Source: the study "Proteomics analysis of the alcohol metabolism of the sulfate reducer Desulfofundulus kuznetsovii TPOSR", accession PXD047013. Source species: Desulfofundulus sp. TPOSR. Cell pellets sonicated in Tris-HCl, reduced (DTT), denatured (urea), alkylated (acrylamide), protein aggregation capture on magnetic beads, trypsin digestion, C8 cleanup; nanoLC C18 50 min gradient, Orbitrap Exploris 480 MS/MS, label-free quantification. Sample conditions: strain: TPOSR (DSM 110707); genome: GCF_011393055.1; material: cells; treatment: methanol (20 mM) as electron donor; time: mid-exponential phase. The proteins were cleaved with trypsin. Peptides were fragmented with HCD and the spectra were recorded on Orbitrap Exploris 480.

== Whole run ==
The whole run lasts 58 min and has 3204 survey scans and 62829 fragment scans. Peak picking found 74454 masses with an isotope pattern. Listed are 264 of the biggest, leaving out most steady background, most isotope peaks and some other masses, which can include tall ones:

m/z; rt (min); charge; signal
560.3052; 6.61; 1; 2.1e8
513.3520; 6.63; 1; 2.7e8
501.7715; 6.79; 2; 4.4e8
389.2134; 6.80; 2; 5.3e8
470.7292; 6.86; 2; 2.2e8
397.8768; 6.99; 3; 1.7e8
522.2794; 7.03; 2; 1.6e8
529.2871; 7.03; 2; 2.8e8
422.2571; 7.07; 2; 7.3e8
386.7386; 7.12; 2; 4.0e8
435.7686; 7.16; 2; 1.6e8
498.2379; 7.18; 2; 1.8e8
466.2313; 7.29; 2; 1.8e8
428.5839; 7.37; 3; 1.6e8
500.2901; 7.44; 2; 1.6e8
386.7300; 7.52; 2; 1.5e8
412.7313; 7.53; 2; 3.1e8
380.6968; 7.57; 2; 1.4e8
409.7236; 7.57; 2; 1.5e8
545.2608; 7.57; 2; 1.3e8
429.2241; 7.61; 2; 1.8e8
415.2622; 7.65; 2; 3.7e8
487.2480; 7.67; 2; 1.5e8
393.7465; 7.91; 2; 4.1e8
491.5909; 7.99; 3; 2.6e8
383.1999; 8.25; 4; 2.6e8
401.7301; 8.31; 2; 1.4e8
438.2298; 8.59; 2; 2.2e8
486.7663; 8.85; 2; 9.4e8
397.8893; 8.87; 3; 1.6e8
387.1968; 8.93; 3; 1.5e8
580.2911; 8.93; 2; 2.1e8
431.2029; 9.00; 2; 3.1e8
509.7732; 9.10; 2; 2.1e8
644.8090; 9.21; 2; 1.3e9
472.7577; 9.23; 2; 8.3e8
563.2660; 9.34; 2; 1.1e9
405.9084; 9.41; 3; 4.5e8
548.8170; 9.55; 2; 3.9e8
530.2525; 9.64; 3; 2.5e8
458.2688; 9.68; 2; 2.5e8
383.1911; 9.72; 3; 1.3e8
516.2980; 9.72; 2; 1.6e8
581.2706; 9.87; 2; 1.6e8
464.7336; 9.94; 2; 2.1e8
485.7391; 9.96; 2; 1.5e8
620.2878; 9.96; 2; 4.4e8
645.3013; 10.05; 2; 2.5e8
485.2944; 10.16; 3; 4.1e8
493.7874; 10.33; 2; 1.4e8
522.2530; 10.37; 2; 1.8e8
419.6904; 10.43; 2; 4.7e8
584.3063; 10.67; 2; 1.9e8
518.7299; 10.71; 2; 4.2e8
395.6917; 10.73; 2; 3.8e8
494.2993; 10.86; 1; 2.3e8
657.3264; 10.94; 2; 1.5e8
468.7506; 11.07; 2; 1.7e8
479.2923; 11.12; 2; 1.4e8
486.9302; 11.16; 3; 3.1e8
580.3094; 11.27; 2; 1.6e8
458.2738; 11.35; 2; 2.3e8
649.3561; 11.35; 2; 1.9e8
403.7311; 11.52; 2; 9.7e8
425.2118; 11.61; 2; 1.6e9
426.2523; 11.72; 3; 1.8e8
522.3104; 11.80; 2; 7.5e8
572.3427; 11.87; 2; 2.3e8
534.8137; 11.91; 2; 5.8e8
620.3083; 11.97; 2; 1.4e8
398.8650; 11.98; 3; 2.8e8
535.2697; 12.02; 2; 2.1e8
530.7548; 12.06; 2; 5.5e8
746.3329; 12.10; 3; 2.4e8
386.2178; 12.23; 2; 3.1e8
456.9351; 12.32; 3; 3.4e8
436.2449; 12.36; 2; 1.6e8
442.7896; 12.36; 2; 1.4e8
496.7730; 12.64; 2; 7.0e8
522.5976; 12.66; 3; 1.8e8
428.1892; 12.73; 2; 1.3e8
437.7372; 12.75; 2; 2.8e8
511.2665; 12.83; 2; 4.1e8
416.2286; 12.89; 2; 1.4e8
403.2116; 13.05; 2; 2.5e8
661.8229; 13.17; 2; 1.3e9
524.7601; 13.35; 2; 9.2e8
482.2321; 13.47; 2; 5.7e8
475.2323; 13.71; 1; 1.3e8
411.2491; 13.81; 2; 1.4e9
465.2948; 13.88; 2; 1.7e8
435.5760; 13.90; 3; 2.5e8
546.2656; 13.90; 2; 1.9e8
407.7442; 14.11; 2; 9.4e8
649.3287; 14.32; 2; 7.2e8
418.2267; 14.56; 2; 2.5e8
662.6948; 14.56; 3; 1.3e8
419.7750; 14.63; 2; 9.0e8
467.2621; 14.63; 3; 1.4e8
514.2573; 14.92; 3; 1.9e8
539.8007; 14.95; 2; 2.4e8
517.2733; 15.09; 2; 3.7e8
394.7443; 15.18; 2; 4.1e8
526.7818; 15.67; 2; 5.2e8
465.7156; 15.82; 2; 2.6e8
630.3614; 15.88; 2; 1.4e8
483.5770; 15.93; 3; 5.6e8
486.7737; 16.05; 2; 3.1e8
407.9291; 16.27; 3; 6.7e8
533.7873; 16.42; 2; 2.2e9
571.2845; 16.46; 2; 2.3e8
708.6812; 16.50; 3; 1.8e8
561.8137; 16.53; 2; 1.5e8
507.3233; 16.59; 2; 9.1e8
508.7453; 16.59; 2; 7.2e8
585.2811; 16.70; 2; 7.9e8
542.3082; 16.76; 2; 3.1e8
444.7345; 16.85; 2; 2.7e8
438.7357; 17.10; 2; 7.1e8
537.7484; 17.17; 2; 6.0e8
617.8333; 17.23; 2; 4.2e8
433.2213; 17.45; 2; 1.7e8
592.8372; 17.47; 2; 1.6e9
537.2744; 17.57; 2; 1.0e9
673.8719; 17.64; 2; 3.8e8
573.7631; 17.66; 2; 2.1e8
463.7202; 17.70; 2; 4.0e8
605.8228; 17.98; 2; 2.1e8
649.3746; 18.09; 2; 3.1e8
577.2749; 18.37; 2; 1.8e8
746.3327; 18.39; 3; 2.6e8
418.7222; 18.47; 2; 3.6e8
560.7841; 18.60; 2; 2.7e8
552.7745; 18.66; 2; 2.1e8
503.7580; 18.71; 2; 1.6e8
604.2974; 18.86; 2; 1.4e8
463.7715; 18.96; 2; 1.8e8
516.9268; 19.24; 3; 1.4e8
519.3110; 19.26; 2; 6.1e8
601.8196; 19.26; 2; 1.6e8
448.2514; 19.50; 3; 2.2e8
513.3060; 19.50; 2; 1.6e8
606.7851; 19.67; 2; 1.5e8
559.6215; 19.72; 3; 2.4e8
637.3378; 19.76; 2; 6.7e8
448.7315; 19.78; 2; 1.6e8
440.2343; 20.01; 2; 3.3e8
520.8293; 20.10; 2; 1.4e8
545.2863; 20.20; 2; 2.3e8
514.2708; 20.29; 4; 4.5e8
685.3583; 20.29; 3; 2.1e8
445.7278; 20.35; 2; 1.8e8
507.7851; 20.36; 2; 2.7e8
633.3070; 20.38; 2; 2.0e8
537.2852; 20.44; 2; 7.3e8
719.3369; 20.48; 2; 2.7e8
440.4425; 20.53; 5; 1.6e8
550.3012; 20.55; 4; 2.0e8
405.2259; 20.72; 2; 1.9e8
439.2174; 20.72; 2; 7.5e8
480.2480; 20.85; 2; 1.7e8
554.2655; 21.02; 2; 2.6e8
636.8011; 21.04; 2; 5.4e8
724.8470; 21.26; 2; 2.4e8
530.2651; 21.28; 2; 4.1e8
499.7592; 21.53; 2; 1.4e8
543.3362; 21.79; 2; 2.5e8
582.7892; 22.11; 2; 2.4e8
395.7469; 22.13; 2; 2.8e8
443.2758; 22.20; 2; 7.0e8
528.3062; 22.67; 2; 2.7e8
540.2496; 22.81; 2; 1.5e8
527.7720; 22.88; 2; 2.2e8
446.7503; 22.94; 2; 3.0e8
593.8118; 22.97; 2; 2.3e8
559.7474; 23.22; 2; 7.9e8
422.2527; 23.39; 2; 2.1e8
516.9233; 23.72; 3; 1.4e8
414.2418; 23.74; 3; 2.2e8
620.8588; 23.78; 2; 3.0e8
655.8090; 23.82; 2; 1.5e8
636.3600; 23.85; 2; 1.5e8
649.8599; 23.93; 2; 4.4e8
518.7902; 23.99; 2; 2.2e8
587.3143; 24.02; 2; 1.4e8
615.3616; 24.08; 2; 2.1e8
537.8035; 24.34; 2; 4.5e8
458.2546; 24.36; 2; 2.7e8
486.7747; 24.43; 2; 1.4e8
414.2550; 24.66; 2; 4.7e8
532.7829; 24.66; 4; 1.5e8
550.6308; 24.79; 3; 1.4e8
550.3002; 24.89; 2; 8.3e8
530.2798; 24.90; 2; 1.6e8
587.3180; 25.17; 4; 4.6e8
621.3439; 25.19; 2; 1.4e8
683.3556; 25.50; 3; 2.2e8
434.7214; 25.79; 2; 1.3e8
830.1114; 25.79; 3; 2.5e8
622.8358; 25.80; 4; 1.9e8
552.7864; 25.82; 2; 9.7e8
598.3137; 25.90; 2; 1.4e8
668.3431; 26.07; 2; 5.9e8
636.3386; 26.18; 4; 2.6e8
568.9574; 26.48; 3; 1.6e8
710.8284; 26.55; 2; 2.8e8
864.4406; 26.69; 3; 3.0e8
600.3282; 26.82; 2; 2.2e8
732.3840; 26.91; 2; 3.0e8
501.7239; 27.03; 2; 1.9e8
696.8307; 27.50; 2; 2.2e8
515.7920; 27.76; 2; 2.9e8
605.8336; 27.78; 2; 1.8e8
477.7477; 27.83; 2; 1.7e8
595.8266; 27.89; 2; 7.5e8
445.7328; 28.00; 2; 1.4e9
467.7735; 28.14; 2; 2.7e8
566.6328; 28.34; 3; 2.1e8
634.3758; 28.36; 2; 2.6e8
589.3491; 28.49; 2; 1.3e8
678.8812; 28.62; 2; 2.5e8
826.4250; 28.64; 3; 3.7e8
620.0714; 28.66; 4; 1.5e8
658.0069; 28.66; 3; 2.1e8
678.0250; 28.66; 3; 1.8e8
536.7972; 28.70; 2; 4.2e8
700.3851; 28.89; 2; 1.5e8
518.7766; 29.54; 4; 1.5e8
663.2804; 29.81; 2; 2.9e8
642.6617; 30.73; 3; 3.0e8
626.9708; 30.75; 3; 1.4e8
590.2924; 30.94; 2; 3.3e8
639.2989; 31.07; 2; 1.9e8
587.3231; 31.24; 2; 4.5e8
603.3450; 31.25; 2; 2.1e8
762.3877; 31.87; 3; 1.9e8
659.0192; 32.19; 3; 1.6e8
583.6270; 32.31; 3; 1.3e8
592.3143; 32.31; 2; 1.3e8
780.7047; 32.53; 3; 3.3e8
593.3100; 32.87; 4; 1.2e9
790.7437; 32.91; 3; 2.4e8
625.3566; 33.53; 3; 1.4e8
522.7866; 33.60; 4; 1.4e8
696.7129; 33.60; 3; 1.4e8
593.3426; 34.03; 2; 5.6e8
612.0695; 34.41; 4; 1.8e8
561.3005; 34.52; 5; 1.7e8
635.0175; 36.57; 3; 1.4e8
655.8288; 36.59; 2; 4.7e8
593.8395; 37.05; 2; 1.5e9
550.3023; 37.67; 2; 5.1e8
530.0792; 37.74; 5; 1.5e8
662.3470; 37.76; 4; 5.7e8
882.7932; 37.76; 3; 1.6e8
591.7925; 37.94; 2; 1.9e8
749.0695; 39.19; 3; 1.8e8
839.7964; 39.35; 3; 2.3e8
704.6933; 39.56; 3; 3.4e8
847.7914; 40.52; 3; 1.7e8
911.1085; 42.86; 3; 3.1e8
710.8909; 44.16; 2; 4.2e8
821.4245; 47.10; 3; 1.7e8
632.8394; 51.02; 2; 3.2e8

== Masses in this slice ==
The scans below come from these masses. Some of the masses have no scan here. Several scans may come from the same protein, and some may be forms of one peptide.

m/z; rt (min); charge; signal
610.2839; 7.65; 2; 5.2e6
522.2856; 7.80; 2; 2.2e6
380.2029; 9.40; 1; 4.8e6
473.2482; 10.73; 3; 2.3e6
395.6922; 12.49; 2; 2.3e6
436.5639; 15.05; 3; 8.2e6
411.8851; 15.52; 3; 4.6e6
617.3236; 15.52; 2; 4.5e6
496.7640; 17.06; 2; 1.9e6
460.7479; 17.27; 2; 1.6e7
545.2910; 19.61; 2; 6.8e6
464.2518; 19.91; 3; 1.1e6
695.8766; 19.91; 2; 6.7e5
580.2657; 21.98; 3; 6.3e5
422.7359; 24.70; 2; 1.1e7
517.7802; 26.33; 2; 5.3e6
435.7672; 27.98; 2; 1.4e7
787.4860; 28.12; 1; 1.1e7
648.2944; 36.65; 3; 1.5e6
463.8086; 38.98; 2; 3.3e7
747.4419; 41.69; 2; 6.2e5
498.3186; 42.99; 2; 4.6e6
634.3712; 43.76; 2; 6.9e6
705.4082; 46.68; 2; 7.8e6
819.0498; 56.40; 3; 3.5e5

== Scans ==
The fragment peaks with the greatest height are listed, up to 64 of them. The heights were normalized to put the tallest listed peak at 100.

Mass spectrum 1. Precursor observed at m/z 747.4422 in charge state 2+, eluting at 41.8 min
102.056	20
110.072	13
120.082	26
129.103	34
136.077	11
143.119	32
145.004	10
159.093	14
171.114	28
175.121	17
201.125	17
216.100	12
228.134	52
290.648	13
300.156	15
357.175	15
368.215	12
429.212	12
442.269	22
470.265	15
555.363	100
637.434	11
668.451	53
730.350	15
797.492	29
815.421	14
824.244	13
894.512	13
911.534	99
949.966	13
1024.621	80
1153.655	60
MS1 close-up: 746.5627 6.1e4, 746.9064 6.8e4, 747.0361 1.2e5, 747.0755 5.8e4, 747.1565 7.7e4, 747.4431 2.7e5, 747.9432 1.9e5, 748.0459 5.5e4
Assignments: y1 +R 175.121, y5 555.363, y6 +L 668.451, y7 +E 797.492, y8 +N 911.534, y9 +L 1024.621, y10 +E 1153.655, b2 +GI 171.114, b3 +G 228.134, b5 +LE 470.265, y8-17 894.512, a2 143.119, a5 442.269, internal GLE 300.156, immonium E 102.056
ID: GIGLELNELPVLAR (99%)
Source protein: Xaa-Pro aminopeptidase (SAMN02745219_00185, A0A1M6ALP3, Desulfofundulus thermosubterraneus)

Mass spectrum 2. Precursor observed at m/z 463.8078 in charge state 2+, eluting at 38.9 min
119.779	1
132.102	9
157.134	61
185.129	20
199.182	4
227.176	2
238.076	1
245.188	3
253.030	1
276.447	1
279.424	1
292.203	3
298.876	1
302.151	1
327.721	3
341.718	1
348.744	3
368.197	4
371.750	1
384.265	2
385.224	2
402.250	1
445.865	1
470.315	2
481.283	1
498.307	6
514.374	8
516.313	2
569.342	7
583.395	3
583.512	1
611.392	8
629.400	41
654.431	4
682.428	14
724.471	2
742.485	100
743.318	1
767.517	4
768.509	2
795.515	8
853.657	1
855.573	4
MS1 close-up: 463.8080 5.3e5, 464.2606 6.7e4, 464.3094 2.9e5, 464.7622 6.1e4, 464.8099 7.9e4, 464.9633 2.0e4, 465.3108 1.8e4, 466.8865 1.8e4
Assignments: y1 +L 132.102, y2 +L 245.188, y4 +RL 514.374, y5 +D 629.400, y6 +I 742.485, y6^2 371.750, y7 +L 855.573, b2 +AL 185.129, b5 +IDR 569.342, b6 +L 682.428, b6^2 341.718, b7 +L 795.515, y2-18 227.176, y5-18 611.392, y6-18 724.471, a2 157.134, a6 654.431, a7 767.517, internal IDR 385.224, internal LIDR 498.307
ID: ALIDRLLL (99%)
Source protein: Gamma-glutamyl phosphate reductase (proA, A0A1M6FHS5, Desulfofundulus thermosubterraneus)

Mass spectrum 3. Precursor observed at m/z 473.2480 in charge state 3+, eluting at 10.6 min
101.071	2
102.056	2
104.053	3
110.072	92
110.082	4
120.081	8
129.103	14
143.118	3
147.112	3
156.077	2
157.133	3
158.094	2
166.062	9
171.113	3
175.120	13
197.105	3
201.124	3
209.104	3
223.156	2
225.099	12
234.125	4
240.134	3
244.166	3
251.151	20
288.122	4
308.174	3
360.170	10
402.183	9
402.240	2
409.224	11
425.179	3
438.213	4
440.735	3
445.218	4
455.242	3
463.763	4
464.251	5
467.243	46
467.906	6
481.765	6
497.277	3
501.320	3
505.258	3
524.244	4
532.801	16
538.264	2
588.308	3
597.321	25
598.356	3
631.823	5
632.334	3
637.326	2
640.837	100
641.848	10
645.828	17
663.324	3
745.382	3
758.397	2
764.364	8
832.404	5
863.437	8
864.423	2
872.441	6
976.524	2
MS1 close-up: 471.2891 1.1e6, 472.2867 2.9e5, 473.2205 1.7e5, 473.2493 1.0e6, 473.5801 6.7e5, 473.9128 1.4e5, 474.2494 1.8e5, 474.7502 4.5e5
Assignments: y1 +R 175.120, y3 +YA 409.224, y4 +D 524.244, y7^2 +VTR 440.735, y8^2 +I 497.277, y9^2 +A 532.801, y10^2 +E 597.321, y11^2 +S 640.837, b2 +HS 225.099, b4 +EA 425.179, b5 +I 538.264, b6 +V 637.326, b9^2 +TRD 505.258, y1-17 158.094, y5-17 663.324, y6-17 764.364, y7-17 863.437, y8-17 976.524, y10-18^2 588.308, y11-18^2 631.823, a2 197.105, precursor-18^3 467.243, internal VT 201.124, internal SEA 288.122, immonium E 102.056, immonium H 110.072
ID: HSEAIVTRDYAR (99%)
Source protein: Gamma-glutamyl phosphate reductase (proA, A0A1M6FHS5, Desulfofundulus thermosubterraneus)

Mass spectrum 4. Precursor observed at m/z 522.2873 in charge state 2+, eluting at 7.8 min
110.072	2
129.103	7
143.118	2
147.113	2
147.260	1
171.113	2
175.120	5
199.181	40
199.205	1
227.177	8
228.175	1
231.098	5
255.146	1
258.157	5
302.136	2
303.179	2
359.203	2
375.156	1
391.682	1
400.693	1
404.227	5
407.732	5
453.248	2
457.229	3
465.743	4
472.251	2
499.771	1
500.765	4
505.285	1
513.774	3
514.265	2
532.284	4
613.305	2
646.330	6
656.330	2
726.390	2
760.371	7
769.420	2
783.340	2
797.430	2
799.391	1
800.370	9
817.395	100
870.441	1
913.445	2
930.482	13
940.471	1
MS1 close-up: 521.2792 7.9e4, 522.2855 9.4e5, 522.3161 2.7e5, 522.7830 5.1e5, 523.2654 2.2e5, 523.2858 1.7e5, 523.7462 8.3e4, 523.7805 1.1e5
Assignments: y1 +R 175.120, y2 +Q 303.179, y3 +T 404.227, y4 +Q 532.284, y5 +N 646.330, y6 +N 760.371, y7 +G 817.395, y8 +I 930.482, y8^2 465.743, b2 +II 227.177, y7-18 799.391, y7-17 800.370, y8-17 913.445, y8-17^2 457.229, a2 199.181, precursor-17^2 513.774, internal IG-28 143.118, internal IG 171.113
ID: IIGNNQTQR (99%)
Source protein: Cobalt-precorrin 3 C17-methyltransferase (SAMN02745219_00950, A0A1M6DKQ3, Desulfofundulus thermosubterraneus)

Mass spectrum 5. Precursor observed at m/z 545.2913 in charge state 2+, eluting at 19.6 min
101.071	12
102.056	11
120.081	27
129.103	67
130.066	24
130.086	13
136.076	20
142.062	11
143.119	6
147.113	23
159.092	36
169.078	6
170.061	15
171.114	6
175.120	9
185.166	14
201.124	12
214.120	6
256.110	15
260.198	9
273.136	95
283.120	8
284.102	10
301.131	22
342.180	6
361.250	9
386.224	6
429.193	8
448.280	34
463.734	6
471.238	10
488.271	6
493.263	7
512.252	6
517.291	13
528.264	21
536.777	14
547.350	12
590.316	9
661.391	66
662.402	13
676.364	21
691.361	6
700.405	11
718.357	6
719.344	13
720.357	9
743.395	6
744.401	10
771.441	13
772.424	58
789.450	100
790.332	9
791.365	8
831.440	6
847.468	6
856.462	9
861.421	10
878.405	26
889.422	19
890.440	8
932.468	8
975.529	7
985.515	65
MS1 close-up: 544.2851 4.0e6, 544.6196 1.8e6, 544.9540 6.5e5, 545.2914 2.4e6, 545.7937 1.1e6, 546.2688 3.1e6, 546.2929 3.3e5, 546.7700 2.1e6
Assignments: y1 +K 147.113, y2 +I 260.198, y3 +T 361.250, y4 +S 448.280, y5 +V 547.350, y6 +N 661.391, y7 +Q 789.450, y8 +W 975.529, y8^2 488.271, b2 +NW 301.131, b3 +Q 429.193, y1-18 129.103, y1-17 130.086, y7-18 771.441, y7-17 772.424, y7-18^2 386.224, b2-18 283.120, b2-17 284.102, a2 273.136, precursor-17^2 536.777, internal NV 214.120, internal QNV 342.180, internal WQNV 528.264, immonium Q 101.071, immonium W 159.092
ID: NWQNVSTIK (99%)
Source protein: Starch/carbohydrate-binding module (Family 53) (SAMN02745219_01988, A0A1M6HEF0, Desulfofundulus thermosubterraneus)

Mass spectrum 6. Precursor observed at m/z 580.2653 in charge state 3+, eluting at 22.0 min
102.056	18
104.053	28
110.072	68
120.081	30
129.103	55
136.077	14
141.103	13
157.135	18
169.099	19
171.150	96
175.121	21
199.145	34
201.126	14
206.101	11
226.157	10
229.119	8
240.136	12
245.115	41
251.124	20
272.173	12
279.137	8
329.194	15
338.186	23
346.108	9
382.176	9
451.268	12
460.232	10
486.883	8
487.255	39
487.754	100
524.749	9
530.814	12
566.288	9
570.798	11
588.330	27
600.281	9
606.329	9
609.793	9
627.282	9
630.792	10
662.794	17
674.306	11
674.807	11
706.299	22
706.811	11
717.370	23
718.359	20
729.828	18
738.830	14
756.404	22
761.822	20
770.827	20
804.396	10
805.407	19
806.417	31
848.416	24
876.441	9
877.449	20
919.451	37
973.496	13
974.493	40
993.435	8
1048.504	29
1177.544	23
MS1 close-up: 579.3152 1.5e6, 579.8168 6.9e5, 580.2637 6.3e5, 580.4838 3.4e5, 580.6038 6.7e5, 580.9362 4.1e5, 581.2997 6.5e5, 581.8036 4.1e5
Assignments: y1 +R 175.121, y2 +Y 338.186, y3 +I 451.268, y4 +H 588.330, y5 +E 717.370, y6 +M 848.416, y7 +A 919.451, y7^2 460.232, y8 +E 1048.504, y8^2 524.749, y9 +E 1177.544, y10^2 +M[+15.9949] 662.794, y11^2 +S 706.299, y12^2 +E 770.827, b2 +VV 199.145, y10-64^2 630.792, y11-64^2 674.306, y12-64^2 738.830, y12-18^2 761.822, a2 171.150, internal VE-28 201.126, internal VE 229.119, immonium E 102.056, immonium M 104.053, immonium H 110.072, immonium Y 136.077, y11-64^2 isotope 674.807
ID: VVESM[+15.9949]EEAMEHIYR (99%)
Source protein: Gamma-glutamyl phosphate reductase (proA, A0A1M6FHS5, Desulfofundulus thermosubterraneus)

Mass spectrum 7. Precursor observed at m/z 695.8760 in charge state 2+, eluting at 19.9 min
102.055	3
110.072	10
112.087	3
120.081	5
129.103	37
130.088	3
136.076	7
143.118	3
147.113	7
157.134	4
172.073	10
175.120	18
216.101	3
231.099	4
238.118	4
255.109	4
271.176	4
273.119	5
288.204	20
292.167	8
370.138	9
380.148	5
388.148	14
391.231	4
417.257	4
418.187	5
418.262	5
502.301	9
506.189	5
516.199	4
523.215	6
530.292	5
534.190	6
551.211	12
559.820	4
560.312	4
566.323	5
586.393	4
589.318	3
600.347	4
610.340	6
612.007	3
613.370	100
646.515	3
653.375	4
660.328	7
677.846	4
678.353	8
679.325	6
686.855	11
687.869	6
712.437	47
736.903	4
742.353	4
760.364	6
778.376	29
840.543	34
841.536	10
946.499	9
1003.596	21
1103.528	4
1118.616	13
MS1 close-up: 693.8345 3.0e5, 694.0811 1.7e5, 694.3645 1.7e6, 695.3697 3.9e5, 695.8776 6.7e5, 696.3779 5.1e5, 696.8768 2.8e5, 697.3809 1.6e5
Assignments: y1 +R 175.120, y2 +I 288.204, y5 +PVE 613.370, y6 +V 712.437, y7 +K 840.543, y8 +Y 1003.596, y8^2 502.301, y9 +D 1118.616, y9^2 559.820, y10^2 +T 610.340, b2 +GN 172.073, b3 +T 273.119, b4 +D 388.148, b5 +Y 551.211, b7 +KV 778.376, b10 +PVE 1103.528, y2-17 271.176, b3-18 255.109, b4-18 370.138, b5-17 534.190, b7-18 760.364, a5 523.215, internal YK 292.167, internal TDY 380.148, immonium E 102.055, immonium R-17 112.087, immonium Y 136.076
ID: GNTDYKVPVEIR (99%)
Source protein: Vancomycin resistance protein YoaR, contains peptidoglycan-binding and VanW domains (SAMN02745219_02277, A0A1M6ICK5, Desulfofundulus thermosubterraneus)

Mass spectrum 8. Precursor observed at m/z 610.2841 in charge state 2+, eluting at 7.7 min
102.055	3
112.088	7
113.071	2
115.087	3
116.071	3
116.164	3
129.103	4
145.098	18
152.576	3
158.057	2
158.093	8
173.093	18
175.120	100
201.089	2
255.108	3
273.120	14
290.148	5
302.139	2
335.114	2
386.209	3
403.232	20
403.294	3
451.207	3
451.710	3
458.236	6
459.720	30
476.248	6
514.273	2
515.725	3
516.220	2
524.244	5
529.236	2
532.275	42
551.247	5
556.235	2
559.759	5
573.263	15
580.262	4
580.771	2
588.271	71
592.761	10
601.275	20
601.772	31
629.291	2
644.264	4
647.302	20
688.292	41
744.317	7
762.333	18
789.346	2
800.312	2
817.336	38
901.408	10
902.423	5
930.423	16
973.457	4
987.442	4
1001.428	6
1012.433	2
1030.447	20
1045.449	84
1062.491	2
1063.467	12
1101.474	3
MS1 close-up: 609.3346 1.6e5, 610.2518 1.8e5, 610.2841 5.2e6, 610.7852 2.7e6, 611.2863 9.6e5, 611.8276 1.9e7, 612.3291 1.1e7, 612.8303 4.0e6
Assignments: no ion series assigned
ID: not identified

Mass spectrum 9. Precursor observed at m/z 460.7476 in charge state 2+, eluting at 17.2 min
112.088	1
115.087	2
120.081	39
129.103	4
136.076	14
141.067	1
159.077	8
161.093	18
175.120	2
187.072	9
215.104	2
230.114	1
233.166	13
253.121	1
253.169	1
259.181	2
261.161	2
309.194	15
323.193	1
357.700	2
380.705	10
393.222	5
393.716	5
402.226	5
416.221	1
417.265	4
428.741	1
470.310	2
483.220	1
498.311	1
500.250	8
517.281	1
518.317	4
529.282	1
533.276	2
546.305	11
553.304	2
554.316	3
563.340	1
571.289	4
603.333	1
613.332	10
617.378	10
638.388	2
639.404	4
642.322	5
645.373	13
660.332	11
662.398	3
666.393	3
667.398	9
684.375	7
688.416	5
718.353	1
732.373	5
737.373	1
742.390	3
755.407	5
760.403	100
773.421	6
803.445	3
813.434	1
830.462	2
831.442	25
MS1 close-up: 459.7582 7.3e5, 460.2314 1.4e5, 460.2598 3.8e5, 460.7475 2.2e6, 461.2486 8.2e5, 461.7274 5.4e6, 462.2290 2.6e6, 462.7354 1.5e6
Assignments: y2 +AA 161.093, y6 660.332, y7 +L 773.421, b2 +FL 261.161, b3 +R 417.265, b4 +E 546.305, b5 +V 645.373, b5^2 323.193, b6 +D 760.403, b6^2 380.705, b7 +A 831.442, b7^2 416.221, y6-18 642.322, y7-18 755.407, b4-17 529.282, b6-18 742.390, b7-18 813.434, a2 233.166, a5 617.378, a7 803.445, internal DA-28 159.077, internal DA 187.072, internal VD 215.104, internal REVD 500.250, immonium R-17 112.088, immonium F 120.081
ID: FLREVDAA (99%)
Source protein: Gamma-glutamyl phosphate reductase (proA, A0A1M6FHS5, Desulfofundulus thermosubterraneus)

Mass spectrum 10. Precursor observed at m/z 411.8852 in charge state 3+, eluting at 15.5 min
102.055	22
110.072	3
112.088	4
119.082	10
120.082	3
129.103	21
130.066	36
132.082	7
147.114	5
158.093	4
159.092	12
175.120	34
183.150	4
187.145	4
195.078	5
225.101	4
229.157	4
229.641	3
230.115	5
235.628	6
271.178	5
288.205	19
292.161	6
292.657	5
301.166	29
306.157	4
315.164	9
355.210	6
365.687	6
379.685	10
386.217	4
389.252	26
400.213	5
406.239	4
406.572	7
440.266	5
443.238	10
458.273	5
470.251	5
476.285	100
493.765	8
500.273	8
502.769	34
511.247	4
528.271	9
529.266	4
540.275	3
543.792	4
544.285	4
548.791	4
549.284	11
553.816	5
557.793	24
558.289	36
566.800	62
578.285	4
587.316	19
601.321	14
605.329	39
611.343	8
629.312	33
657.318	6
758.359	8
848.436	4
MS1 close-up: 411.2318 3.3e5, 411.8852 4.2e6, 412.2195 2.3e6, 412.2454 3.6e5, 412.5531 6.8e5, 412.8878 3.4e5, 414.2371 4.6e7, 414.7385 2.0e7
Assignments: y1 +R 175.120, y2 +L 288.205, y3 +T 389.252, y4 +S 476.285, y5 +E 605.329, y7 +GW 848.436, y8^2 +R 502.769, y9^2 +Q 566.800, b2 +TQ 230.115, b3 +R 386.217, b4 +G 443.238, b5 +W 629.312, b5^2 315.164, b6 +E 758.359, b6^2 379.685, y1-17 158.093, y2-17 271.178, y4-18 458.273, y4-18^2 229.641, y5-18 587.316, y8-18^2 493.765, y9-18^2 557.793, y9-17^2 558.289, b5-18^2 306.157, a5 601.321, internal RGW 400.213, internal QRGW 528.271, immonium E 102.055, immonium R-17 112.088, immonium W 159.092
ID: TQRGWESTLR (99%)
Source protein: Starch/carbohydrate-binding module (Family 53) (SAMN02745219_01988, A0A1M6HEF0, Desulfofundulus thermosubterraneus)

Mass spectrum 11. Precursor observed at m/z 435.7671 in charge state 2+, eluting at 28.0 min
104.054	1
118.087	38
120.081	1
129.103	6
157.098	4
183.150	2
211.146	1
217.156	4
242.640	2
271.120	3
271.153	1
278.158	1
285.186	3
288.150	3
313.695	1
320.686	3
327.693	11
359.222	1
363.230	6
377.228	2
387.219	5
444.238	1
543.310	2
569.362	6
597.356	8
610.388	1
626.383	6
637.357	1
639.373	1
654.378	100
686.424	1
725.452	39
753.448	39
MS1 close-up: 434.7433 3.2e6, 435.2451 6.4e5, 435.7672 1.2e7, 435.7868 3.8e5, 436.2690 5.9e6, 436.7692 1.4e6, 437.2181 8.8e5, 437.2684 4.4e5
Assignments: y1 +V 118.087, y2 +V 217.156, b2 +MR 288.150, b3 +V 387.219, b4^2 +P 242.640, b5 +L 597.356, b6 +G 654.378, b6^2 327.693, b7 +V 753.448, b7^2 377.228, b6-17 637.357, a3 359.222, a5 569.362, a6 626.383, a7 725.452, internal GV-28 129.103, internal GV 157.098, internal PL-28 183.150, internal PL 211.146, immonium M 104.054
ID: MRVPLGVV (99%)
Source protein: Gamma-glutamyl phosphate reductase (proA, A0A1M6FHS5, Desulfofundulus thermosubterraneus)

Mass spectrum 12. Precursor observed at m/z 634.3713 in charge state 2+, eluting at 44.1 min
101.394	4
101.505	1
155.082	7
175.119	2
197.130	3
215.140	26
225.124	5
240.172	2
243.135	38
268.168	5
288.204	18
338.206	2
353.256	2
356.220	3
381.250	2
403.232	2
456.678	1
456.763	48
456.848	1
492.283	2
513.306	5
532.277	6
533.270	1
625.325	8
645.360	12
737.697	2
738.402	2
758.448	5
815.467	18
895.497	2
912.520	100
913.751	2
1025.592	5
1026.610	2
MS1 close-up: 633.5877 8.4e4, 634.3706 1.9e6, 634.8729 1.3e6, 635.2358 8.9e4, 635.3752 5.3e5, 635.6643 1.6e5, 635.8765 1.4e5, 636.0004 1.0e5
Assignments: y1 +R 175.119, y2 +L 288.204, y3 +D 403.232, y4 +E 532.277, y5 +L 645.360, y6 +L 758.448, y7 +G 815.467, y8 +P 912.520, y8^2 456.763, y9^2 +L 513.306, b2 +EL 243.135, b3 +L 356.220, y8-17 895.497, b2-18 225.124, b3-18 338.206, b5-18 492.283, a2 215.140, internal PG 155.082, internal LPG 268.168, internal LLPG 381.250, internal PGLLED 625.325
ID: ELLPGLLEDLR (99%)
Source protein: Gamma-glutamyl phosphate reductase (proA, A0A1M6FHS5, Desulfofundulus thermosubterraneus)

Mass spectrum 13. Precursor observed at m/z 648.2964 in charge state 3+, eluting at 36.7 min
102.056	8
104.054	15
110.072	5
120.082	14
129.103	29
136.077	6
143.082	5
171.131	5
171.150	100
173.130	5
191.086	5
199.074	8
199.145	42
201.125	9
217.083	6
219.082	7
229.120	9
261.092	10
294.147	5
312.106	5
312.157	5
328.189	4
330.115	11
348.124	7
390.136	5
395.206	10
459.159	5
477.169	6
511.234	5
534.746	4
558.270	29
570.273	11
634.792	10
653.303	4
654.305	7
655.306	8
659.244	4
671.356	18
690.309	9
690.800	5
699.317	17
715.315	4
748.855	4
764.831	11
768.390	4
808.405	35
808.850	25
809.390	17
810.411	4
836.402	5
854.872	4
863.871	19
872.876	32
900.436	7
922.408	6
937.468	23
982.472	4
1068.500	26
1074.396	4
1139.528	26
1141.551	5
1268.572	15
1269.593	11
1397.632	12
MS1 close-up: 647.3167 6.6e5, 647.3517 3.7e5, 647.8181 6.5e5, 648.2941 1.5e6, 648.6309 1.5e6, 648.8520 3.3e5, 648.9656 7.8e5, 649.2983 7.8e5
Relative to scan 6, the neutral mass is about 204.09 Da heavier. Recurring here: scan 6's b2. Shifted by that mass, divided by the ion's charge: that scan's y10^2 to 764.831 (y12^2 here), y12^2 to 872.876 (y14^2 here).
Assignments: y3 +RYG 395.206, y4 +Y 558.270, y5 +I 671.356, y6 +H 808.405, y7 +E 937.468, y8 +M 1068.500, y8^2 534.746, y9 +A 1139.528, y9^2 570.273, y10 +E 1268.572, y10^2 634.792, y11 +E 1397.632, y11^2 699.317, y12^2 +M 764.831, y14^2 +ES 872.876, y15^2 +V 922.408, b2 +VV 199.145, b3 +E 328.189, y11-18^2 690.309, y11-17^2 690.800, y14-18^2 863.871, a2 171.150, internal SM-28 191.086, internal ES-18 199.074, internal VE-28 201.125, internal ES 217.083, internal SM 219.082, internal VE 229.120, internal ME 261.092, internal ESM-18 330.115, internal ESM 348.124, internal MEE 390.136, internal ESME 477.169, internal MEHI 511.234, immonium E 102.056, immonium M 104.054, immonium H 110.072, immonium Y 136.077
ID: VVESMEEAMEHIYRYG (99%)
Source protein: Gamma-glutamyl phosphate reductase (proA, A0A1M6FHS5, Desulfofundulus thermosubterraneus)

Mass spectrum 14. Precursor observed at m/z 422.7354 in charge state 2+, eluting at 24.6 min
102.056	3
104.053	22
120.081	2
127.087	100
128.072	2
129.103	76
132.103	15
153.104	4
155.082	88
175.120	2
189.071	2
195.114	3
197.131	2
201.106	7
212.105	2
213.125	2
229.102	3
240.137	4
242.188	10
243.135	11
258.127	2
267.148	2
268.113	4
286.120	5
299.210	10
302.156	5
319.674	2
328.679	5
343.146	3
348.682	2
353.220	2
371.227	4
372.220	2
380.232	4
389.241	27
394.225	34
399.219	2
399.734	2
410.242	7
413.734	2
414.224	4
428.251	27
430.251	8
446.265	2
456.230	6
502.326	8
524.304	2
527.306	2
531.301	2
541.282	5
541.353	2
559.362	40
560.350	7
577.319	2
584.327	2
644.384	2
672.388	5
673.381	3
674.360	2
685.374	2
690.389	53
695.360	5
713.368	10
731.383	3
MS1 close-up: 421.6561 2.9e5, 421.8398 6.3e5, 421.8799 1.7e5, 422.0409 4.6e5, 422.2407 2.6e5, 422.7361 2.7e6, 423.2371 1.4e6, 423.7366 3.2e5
Assignments: y1 +L 132.103, y3 +KE 389.241, y4 +L 502.326, y6 +MG 690.389, y7^2 +P 394.225, b2 +GP 155.082, b3 +M 286.120, b4 +G 343.146, b5 +L 456.230, b6 +K 584.327, b7 +E 713.368, y2-18 243.135, y3-18 371.227, b3-18 268.113, b7-18 695.360, a2 127.087, a3 258.127, a7 685.374, precursor-18^2 413.734, precursor-17^2 414.224, internal MG 189.071, internal PM-28 201.106, internal PM 229.102, internal LK 242.188, internal GLK 299.210, internal MGL 302.156, internal GLKE 428.251, internal MGLK 430.251, internal PMGLK 527.306, immonium E 102.056, immonium M 104.053
ID: GPMGLKEL (99%)
Source protein: Gamma-glutamyl phosphate reductase (proA, A0A1M6FHS5, Desulfofundulus thermosubterraneus)

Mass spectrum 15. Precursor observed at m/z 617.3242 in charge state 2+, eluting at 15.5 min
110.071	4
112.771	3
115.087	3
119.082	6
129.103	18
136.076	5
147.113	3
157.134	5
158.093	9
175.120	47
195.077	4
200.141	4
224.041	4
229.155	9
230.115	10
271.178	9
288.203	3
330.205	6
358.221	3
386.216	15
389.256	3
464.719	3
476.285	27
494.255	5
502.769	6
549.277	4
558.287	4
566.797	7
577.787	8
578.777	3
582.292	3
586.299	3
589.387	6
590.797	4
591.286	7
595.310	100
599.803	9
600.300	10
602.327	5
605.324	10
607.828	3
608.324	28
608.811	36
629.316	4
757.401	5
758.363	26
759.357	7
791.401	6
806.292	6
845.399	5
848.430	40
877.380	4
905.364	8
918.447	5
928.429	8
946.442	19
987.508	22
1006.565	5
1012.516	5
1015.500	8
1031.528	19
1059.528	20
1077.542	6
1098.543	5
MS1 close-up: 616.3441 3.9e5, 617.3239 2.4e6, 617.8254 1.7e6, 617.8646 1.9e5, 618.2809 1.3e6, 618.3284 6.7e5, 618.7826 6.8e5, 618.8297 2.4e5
Same neutral mass as scan 10, at another charge and at about the same time. Recurring here: that scan's y1, y2, y3, y4, y5, y7, y8^2 and y9^2.
Assignments: y1 +R 175.120, y2 +L 288.203, y3 +T 389.256, y4 +S 476.285, y5 +E 605.324, y6 +W 791.401, y7 +G 848.430, y8^2 +R 502.769, y9^2 +Q 566.797, b2 +TQ 230.115, b3 +R 386.216, b5 +GW 629.316, b6 +E 758.363, b7 +S 845.399, b8 +T 946.442, b9 +L 1059.528, y1-17 158.093, y2-17 271.178, y8-17 987.508, y8-17^2 494.255, y9-17^2 558.287, b8-18 928.429, b8-18^2 464.719, a3 358.221, a8 918.447, a9 1031.528, precursor-18^2 608.324, precursor-17^2 608.811
ID: TQRGWESTLR (99%)
Source protein: Starch/carbohydrate-binding module (Family 53) (SAMN02745219_01988, A0A1M6HEF0, Desulfofundulus thermosubterraneus)

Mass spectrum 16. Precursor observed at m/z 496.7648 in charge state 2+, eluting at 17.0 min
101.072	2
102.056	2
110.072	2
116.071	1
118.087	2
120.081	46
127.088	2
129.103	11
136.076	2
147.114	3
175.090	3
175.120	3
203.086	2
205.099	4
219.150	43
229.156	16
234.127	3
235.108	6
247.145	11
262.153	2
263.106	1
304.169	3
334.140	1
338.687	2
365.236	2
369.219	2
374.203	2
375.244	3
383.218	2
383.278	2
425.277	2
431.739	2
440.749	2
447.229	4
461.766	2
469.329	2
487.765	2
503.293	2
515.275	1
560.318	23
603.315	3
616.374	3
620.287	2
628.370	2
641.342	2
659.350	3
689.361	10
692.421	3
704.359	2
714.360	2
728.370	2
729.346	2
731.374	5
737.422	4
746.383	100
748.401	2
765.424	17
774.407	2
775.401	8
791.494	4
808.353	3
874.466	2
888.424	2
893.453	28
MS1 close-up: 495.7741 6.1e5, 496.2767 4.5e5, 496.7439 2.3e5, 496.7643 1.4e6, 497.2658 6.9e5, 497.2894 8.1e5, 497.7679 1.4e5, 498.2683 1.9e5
Assignments: y2 +RS 262.153, y4 +QI 503.293, y5 +G 560.318, y6 +E 689.361, y7 +G 746.383, y8 +F 893.453, y8^2 447.229, b2 +VF 247.145, b3 +G 304.169, b7 731.374, y7-18 728.370, a2 219.150, internal FG 205.099, internal FGE 334.140, immonium Q 101.072, immonium E 102.056, immonium F 120.081
ID: VFGEGQIRS (99%)
Source protein: Gamma-glutamyl phosphate reductase (proA, A0A1M6FHS5, Desulfofundulus thermosubterraneus)

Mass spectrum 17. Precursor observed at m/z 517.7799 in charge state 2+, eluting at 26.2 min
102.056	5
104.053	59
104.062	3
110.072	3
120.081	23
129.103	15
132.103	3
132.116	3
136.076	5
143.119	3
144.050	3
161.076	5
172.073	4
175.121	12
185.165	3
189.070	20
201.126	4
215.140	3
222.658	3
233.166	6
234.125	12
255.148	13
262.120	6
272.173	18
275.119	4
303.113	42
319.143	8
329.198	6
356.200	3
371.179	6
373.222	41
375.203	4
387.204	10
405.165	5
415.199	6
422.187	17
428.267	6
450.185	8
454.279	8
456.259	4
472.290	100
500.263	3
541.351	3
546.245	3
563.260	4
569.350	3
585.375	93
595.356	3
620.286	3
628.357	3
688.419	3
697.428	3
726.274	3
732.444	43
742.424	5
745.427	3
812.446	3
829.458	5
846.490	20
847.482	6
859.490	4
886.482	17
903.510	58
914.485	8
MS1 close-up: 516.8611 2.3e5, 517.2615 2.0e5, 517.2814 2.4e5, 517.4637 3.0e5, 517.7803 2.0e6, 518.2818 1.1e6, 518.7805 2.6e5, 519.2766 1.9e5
Assignments: y1 +R 175.121, y2 +P 272.173, y3 +T 373.222, y4 +V 472.290, y5 +L 585.375, y6 +F 732.444, y7 +N 846.490, y8 +G 903.510, b2 +MG 189.070, b3 +N 303.113, b4 +F 450.185, y2-17 255.148, y4-18 454.279, y7-17 829.458, y8-17 886.482, b5-17 546.245, a2 161.076, a3 275.119, a4 422.187, internal GN 172.073, internal VT 201.126, internal NF-28 234.125, internal NF 262.120, internal GNF 319.143, internal NFL 375.203, immonium M 104.053, immonium F 120.081
ID: MGNFLVTPR (99%)
Source protein: Cobalt-precorrin 3 C17-methyltransferase (SAMN02745219_00950, A0A1M6DKQ3, Desulfofundulus thermosubterraneus)

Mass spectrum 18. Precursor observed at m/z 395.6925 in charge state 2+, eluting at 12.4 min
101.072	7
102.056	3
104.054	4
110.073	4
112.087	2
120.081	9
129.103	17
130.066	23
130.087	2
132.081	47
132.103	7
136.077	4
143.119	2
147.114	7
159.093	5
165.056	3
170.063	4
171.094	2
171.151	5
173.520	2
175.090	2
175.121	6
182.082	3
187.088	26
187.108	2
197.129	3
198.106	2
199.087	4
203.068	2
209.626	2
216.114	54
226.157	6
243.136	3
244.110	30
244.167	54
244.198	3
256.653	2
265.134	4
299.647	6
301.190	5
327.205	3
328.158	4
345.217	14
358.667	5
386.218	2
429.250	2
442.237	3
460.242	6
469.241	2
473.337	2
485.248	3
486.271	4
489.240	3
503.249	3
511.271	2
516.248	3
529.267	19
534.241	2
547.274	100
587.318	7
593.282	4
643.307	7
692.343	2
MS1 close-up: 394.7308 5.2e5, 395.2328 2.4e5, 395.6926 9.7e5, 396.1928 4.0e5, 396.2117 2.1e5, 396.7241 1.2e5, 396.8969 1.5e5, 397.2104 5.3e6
Assignments: y1 +K 147.114, y2 +P 244.167, y3 +T 345.217, y4 +D 460.242, y5 +S 547.274, b2 +GW 244.110, y1-18 129.103, y1-17 130.087, y2-18 226.157, y3-18 327.205, y4-18 442.237, y5-18 529.267, y5-18^2 265.134, y6-17^2 358.667, a2 216.114, internal SD 203.068, immonium W 159.093
ID: GWSDTPK (99%)
Source protein: Starch/carbohydrate-binding module (Family 53) (SAMN02745219_01988, A0A1M6HEF0, Desulfofundulus thermosubterraneus)

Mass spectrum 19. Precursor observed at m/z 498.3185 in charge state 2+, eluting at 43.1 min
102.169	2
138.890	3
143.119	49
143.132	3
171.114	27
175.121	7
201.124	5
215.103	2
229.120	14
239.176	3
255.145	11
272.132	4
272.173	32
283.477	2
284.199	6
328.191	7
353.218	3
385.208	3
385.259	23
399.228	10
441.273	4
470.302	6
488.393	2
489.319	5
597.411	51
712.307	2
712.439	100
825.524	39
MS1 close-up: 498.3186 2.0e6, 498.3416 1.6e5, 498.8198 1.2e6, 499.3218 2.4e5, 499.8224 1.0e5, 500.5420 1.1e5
Assignments: y1 +R 175.121, y2 +P 272.173, y3 +I 385.259, y5 +VL 597.411, y6 +D 712.439, y7 +L 825.524, b2 +GL 171.114, b3 +L 284.199, b4 +D 399.228, y2-17 255.145, a2 143.119, precursor-18^2 489.319, internal LD-28 201.124, internal DV 215.103, internal LD 229.120, internal LDV 328.191, internal LLDV 441.273
ID: GLLDVLIPR (99%)
Source protein: Gamma-glutamyl phosphate reductase (proA, A0A1M6FHS5, Desulfofundulus thermosubterraneus)

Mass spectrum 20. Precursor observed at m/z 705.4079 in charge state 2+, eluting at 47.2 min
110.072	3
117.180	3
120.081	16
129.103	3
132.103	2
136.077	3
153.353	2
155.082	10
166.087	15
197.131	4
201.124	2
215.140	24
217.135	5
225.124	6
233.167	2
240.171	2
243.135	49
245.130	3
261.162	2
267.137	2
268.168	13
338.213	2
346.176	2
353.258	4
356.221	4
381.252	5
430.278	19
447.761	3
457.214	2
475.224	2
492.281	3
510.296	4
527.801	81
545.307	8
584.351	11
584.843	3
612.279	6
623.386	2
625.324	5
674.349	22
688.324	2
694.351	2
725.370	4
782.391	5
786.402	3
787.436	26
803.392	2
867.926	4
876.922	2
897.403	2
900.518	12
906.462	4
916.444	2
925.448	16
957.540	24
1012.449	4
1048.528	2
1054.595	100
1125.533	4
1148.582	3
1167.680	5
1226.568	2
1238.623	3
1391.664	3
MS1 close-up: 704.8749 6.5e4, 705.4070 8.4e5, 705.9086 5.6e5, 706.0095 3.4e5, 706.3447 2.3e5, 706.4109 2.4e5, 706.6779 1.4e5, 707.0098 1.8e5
Against scan 12, this peptide measures about 142.07 Da heavier. Shared peaks include scan 12's b2 and b3. Moved by the same mass: scan 12's y2 to 430.278 (y4 here), y3 to 545.307 (y5 here), y4 to 674.349 (y6 here), y5 to 787.436 (y7 here), y6 to 900.518 (y8 here).
Assignments: y4 430.278, y5 +D 545.307, y6 +E 674.349, y7 +L 787.436, y8 +L 900.518, y9 +G 957.540, y10 +P 1054.595, y10^2 527.801, y11 +L 1167.680, b2 +EL 243.135, b3 +L 356.221, b5 +PG 510.296, b6 +L 623.386, b2-18 225.124, b3-18 338.213, b5-18 492.281, a2 215.140, internal PG 155.082, internal LPG 268.168, internal LLPG 381.252, internal PGLLED 625.324
ID: ELLPGLLEDLRAA (99%)
Source protein: Gamma-glutamyl phosphate reductase (proA, A0A1M6FHS5, Desulfofundulus thermosubterraneus)

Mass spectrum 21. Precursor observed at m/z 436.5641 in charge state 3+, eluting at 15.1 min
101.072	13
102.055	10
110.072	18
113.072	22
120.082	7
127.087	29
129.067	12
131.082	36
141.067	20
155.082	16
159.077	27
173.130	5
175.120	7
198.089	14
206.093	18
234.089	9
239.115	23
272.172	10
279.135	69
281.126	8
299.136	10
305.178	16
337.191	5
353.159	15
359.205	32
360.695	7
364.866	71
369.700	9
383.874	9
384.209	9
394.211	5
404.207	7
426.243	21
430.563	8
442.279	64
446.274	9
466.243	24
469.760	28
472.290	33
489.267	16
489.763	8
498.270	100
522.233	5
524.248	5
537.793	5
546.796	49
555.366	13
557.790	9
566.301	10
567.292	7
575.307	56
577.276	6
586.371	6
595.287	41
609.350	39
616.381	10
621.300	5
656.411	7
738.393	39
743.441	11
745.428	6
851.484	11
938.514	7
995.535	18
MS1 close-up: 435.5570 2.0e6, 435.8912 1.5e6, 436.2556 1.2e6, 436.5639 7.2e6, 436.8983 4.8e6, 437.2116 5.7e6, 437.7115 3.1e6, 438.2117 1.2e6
Assignments: y1 +R 175.120, y2 +P 272.172, y3 +S 359.205, y4 +L 472.290, y5 +H 609.350, y5^2 305.178, y6 +E 738.393, y6^2 369.700, y7 +I 851.484, y7^2 426.243, y8 +S 938.514, y8^2 469.760, y9 +G 995.535, y9^2 498.270, y10^2 +P 546.796, y10^3 364.866, y11^2 +G 575.307, y11^3 383.874, b2 +GT 159.077, y6-18^2 360.695, y9-18^2 489.267, y10-18^2 537.793, y11-18^2 566.301, b2-18 141.067, b3-18 198.089, a2 131.082, precursor-18^3 430.563, internal GP-28 127.087, internal GP 155.082, internal GPGS 299.136, internal PGSIEH 621.300, immonium E 102.055, immonium H 110.072, y11^3 isotope 384.209
ID: GTGPGSIEHLSPR (99%)
Source protein: Cobalt-precorrin 3 C17-methyltransferase (SAMN02745219_00950, A0A1M6DKQ3, Desulfofundulus thermosubterraneus)

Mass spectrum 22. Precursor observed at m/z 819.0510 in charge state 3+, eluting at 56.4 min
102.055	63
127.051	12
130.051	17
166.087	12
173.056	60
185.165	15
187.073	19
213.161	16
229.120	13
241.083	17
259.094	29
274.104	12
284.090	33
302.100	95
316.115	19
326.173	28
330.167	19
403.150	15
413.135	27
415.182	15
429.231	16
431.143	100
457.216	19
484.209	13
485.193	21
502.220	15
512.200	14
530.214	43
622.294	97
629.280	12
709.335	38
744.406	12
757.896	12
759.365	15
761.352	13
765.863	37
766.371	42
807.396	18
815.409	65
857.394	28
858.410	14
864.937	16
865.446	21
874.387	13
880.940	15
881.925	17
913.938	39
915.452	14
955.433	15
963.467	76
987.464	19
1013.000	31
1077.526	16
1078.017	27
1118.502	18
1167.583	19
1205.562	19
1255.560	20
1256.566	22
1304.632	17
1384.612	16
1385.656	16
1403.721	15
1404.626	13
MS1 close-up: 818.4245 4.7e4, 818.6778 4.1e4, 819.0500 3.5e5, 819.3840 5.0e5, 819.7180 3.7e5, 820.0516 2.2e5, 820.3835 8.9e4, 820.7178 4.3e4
Assignments: y1 +F 166.087, y5 622.294, y7 +DH 874.387, y8 +L 987.464, y9 +M 1118.502, y10 +H 1255.560, y11 +E 1384.612, y14^2 +TDL 857.394, y15^2 +I 913.938, y16^2 +V 963.467, y17^2 +V 1013.000, y18^2 +E 1077.526, b2 +DG 173.056, b3 +E 302.100, b4 +E 431.143, b5 +V 530.214, b6 +V 629.280, b3-18 284.090, b4-18 413.135, b5-18 512.200, a3 274.104, a4 403.150, a5 502.220, internal VI-28 185.165, internal GE 187.073, internal VI 213.161, internal EV 229.120, internal EE-18 241.083, internal EE 259.094, internal GEE 316.115, internal PLD 326.173, internal ITD 330.167, internal GEEV 415.182, internal PLDM 457.216, immonium E 102.055, y10 isotope 1256.566
ID: DGEEVVITDLEHMLDHPLDMF (99%)
Source protein: Cobalt-precorrin 3 C17-methyltransferase (SAMN02745219_00950, A0A1M6DKQ3, Desulfofundulus thermosubterraneus)

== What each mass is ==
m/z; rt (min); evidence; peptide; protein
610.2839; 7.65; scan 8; no label; -
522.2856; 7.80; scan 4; IIGNNQTQR; Cobalt-precorrin 3 C17-methyltransferase (A0A1M6DKQ3)
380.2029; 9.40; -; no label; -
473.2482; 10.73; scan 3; HSEAIVTRDYAR; proA
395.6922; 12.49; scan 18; GWSDTPK; Starch/carbohydrate-binding module (Family 53) (A0A1M6HEF0)
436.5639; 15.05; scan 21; GTGPGSIEHLSPR; Cobalt-precorrin 3 C17-methyltransferase (A0A1M6DKQ3)
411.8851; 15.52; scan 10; TQRGWESTLR; Starch/carbohydrate-binding module (Family 53) (A0A1M6HEF0)
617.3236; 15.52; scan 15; TQRGWESTLR; Starch/carbohydrate-binding module (Family 53) (A0A1M6HEF0)
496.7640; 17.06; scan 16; VFGEGQIRS; proA
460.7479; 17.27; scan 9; FLREVDAA; proA
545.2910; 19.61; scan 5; NWQNVSTIK; Starch/carbohydrate-binding module (Family 53) (A0A1M6HEF0)
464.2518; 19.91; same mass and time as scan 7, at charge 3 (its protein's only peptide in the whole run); GNTDYKVPVEIR; Vancomycin resistance protein YoaR, contains peptidoglycan-binding and VanW domains (A0A1M6ICK5) (rests on one peptide)
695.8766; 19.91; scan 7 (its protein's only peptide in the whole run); GNTDYKVPVEIR; Vancomycin resistance protein YoaR, contains peptidoglycan-binding and VanW domains (A0A1M6ICK5) (rests on one peptide)
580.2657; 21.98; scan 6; VVESM[+15.9949]EEAMEHIYR; proA
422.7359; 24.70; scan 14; GPMGLKEL; proA
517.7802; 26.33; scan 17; MGNFLVTPR; Cobalt-precorrin 3 C17-methyltransferase (A0A1M6DKQ3)
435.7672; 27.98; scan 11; MRVPLGVV; proA
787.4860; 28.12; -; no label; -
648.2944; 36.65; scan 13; VVESMEEAMEHIYRYG; proA
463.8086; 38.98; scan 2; ALIDRLLL; proA
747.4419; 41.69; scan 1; GIGLELNELPVLAR; Xaa-Pro aminopeptidase (A0A1M6ALP3)
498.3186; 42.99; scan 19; GLLDVLIPR; proA
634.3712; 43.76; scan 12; ELLPGLLEDLR; proA
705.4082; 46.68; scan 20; ELLPGLLEDLRAA; proA
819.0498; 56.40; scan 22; DGEEVVITDLEHMLDHPLDMF; Cobalt-precorrin 3 C17-methyltransferase (A0A1M6DKQ3)

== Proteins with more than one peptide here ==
- Scans 2, 3, 6, 9, 11, 12, 13, 14, 16, 19 and 20: 11 peptides of Gamma-glutamyl phosphate reductase (proA, A0A1M6FHS5, Desulfofundulus thermosubterraneus). These scans cover residues 68-75, 115-122, 199-207, 275-287, 325-340, 343-354, 358-365, 398-405 and 412-420 of its 420 residues.
- Scans 4, 17, 21 and 22: 4 peptides of Cobalt-precorrin 3 C17-methyltransferase (SAMN02745219_00950, A0A1M6DKQ3, Desulfofundulus thermosubterraneus). These scans cover residues 3-15, 195-215 and 219-236 of its 240 residues.
- Scans 5, 10, 15 and 18: 3 peptides of Starch/carbohydrate-binding module (Family 53) (SAMN02745219_01988, A0A1M6HEF0, Desulfofundulus thermosubterraneus). These scans cover residues 4-10, 49-57 and 61-70 of its 99 residues.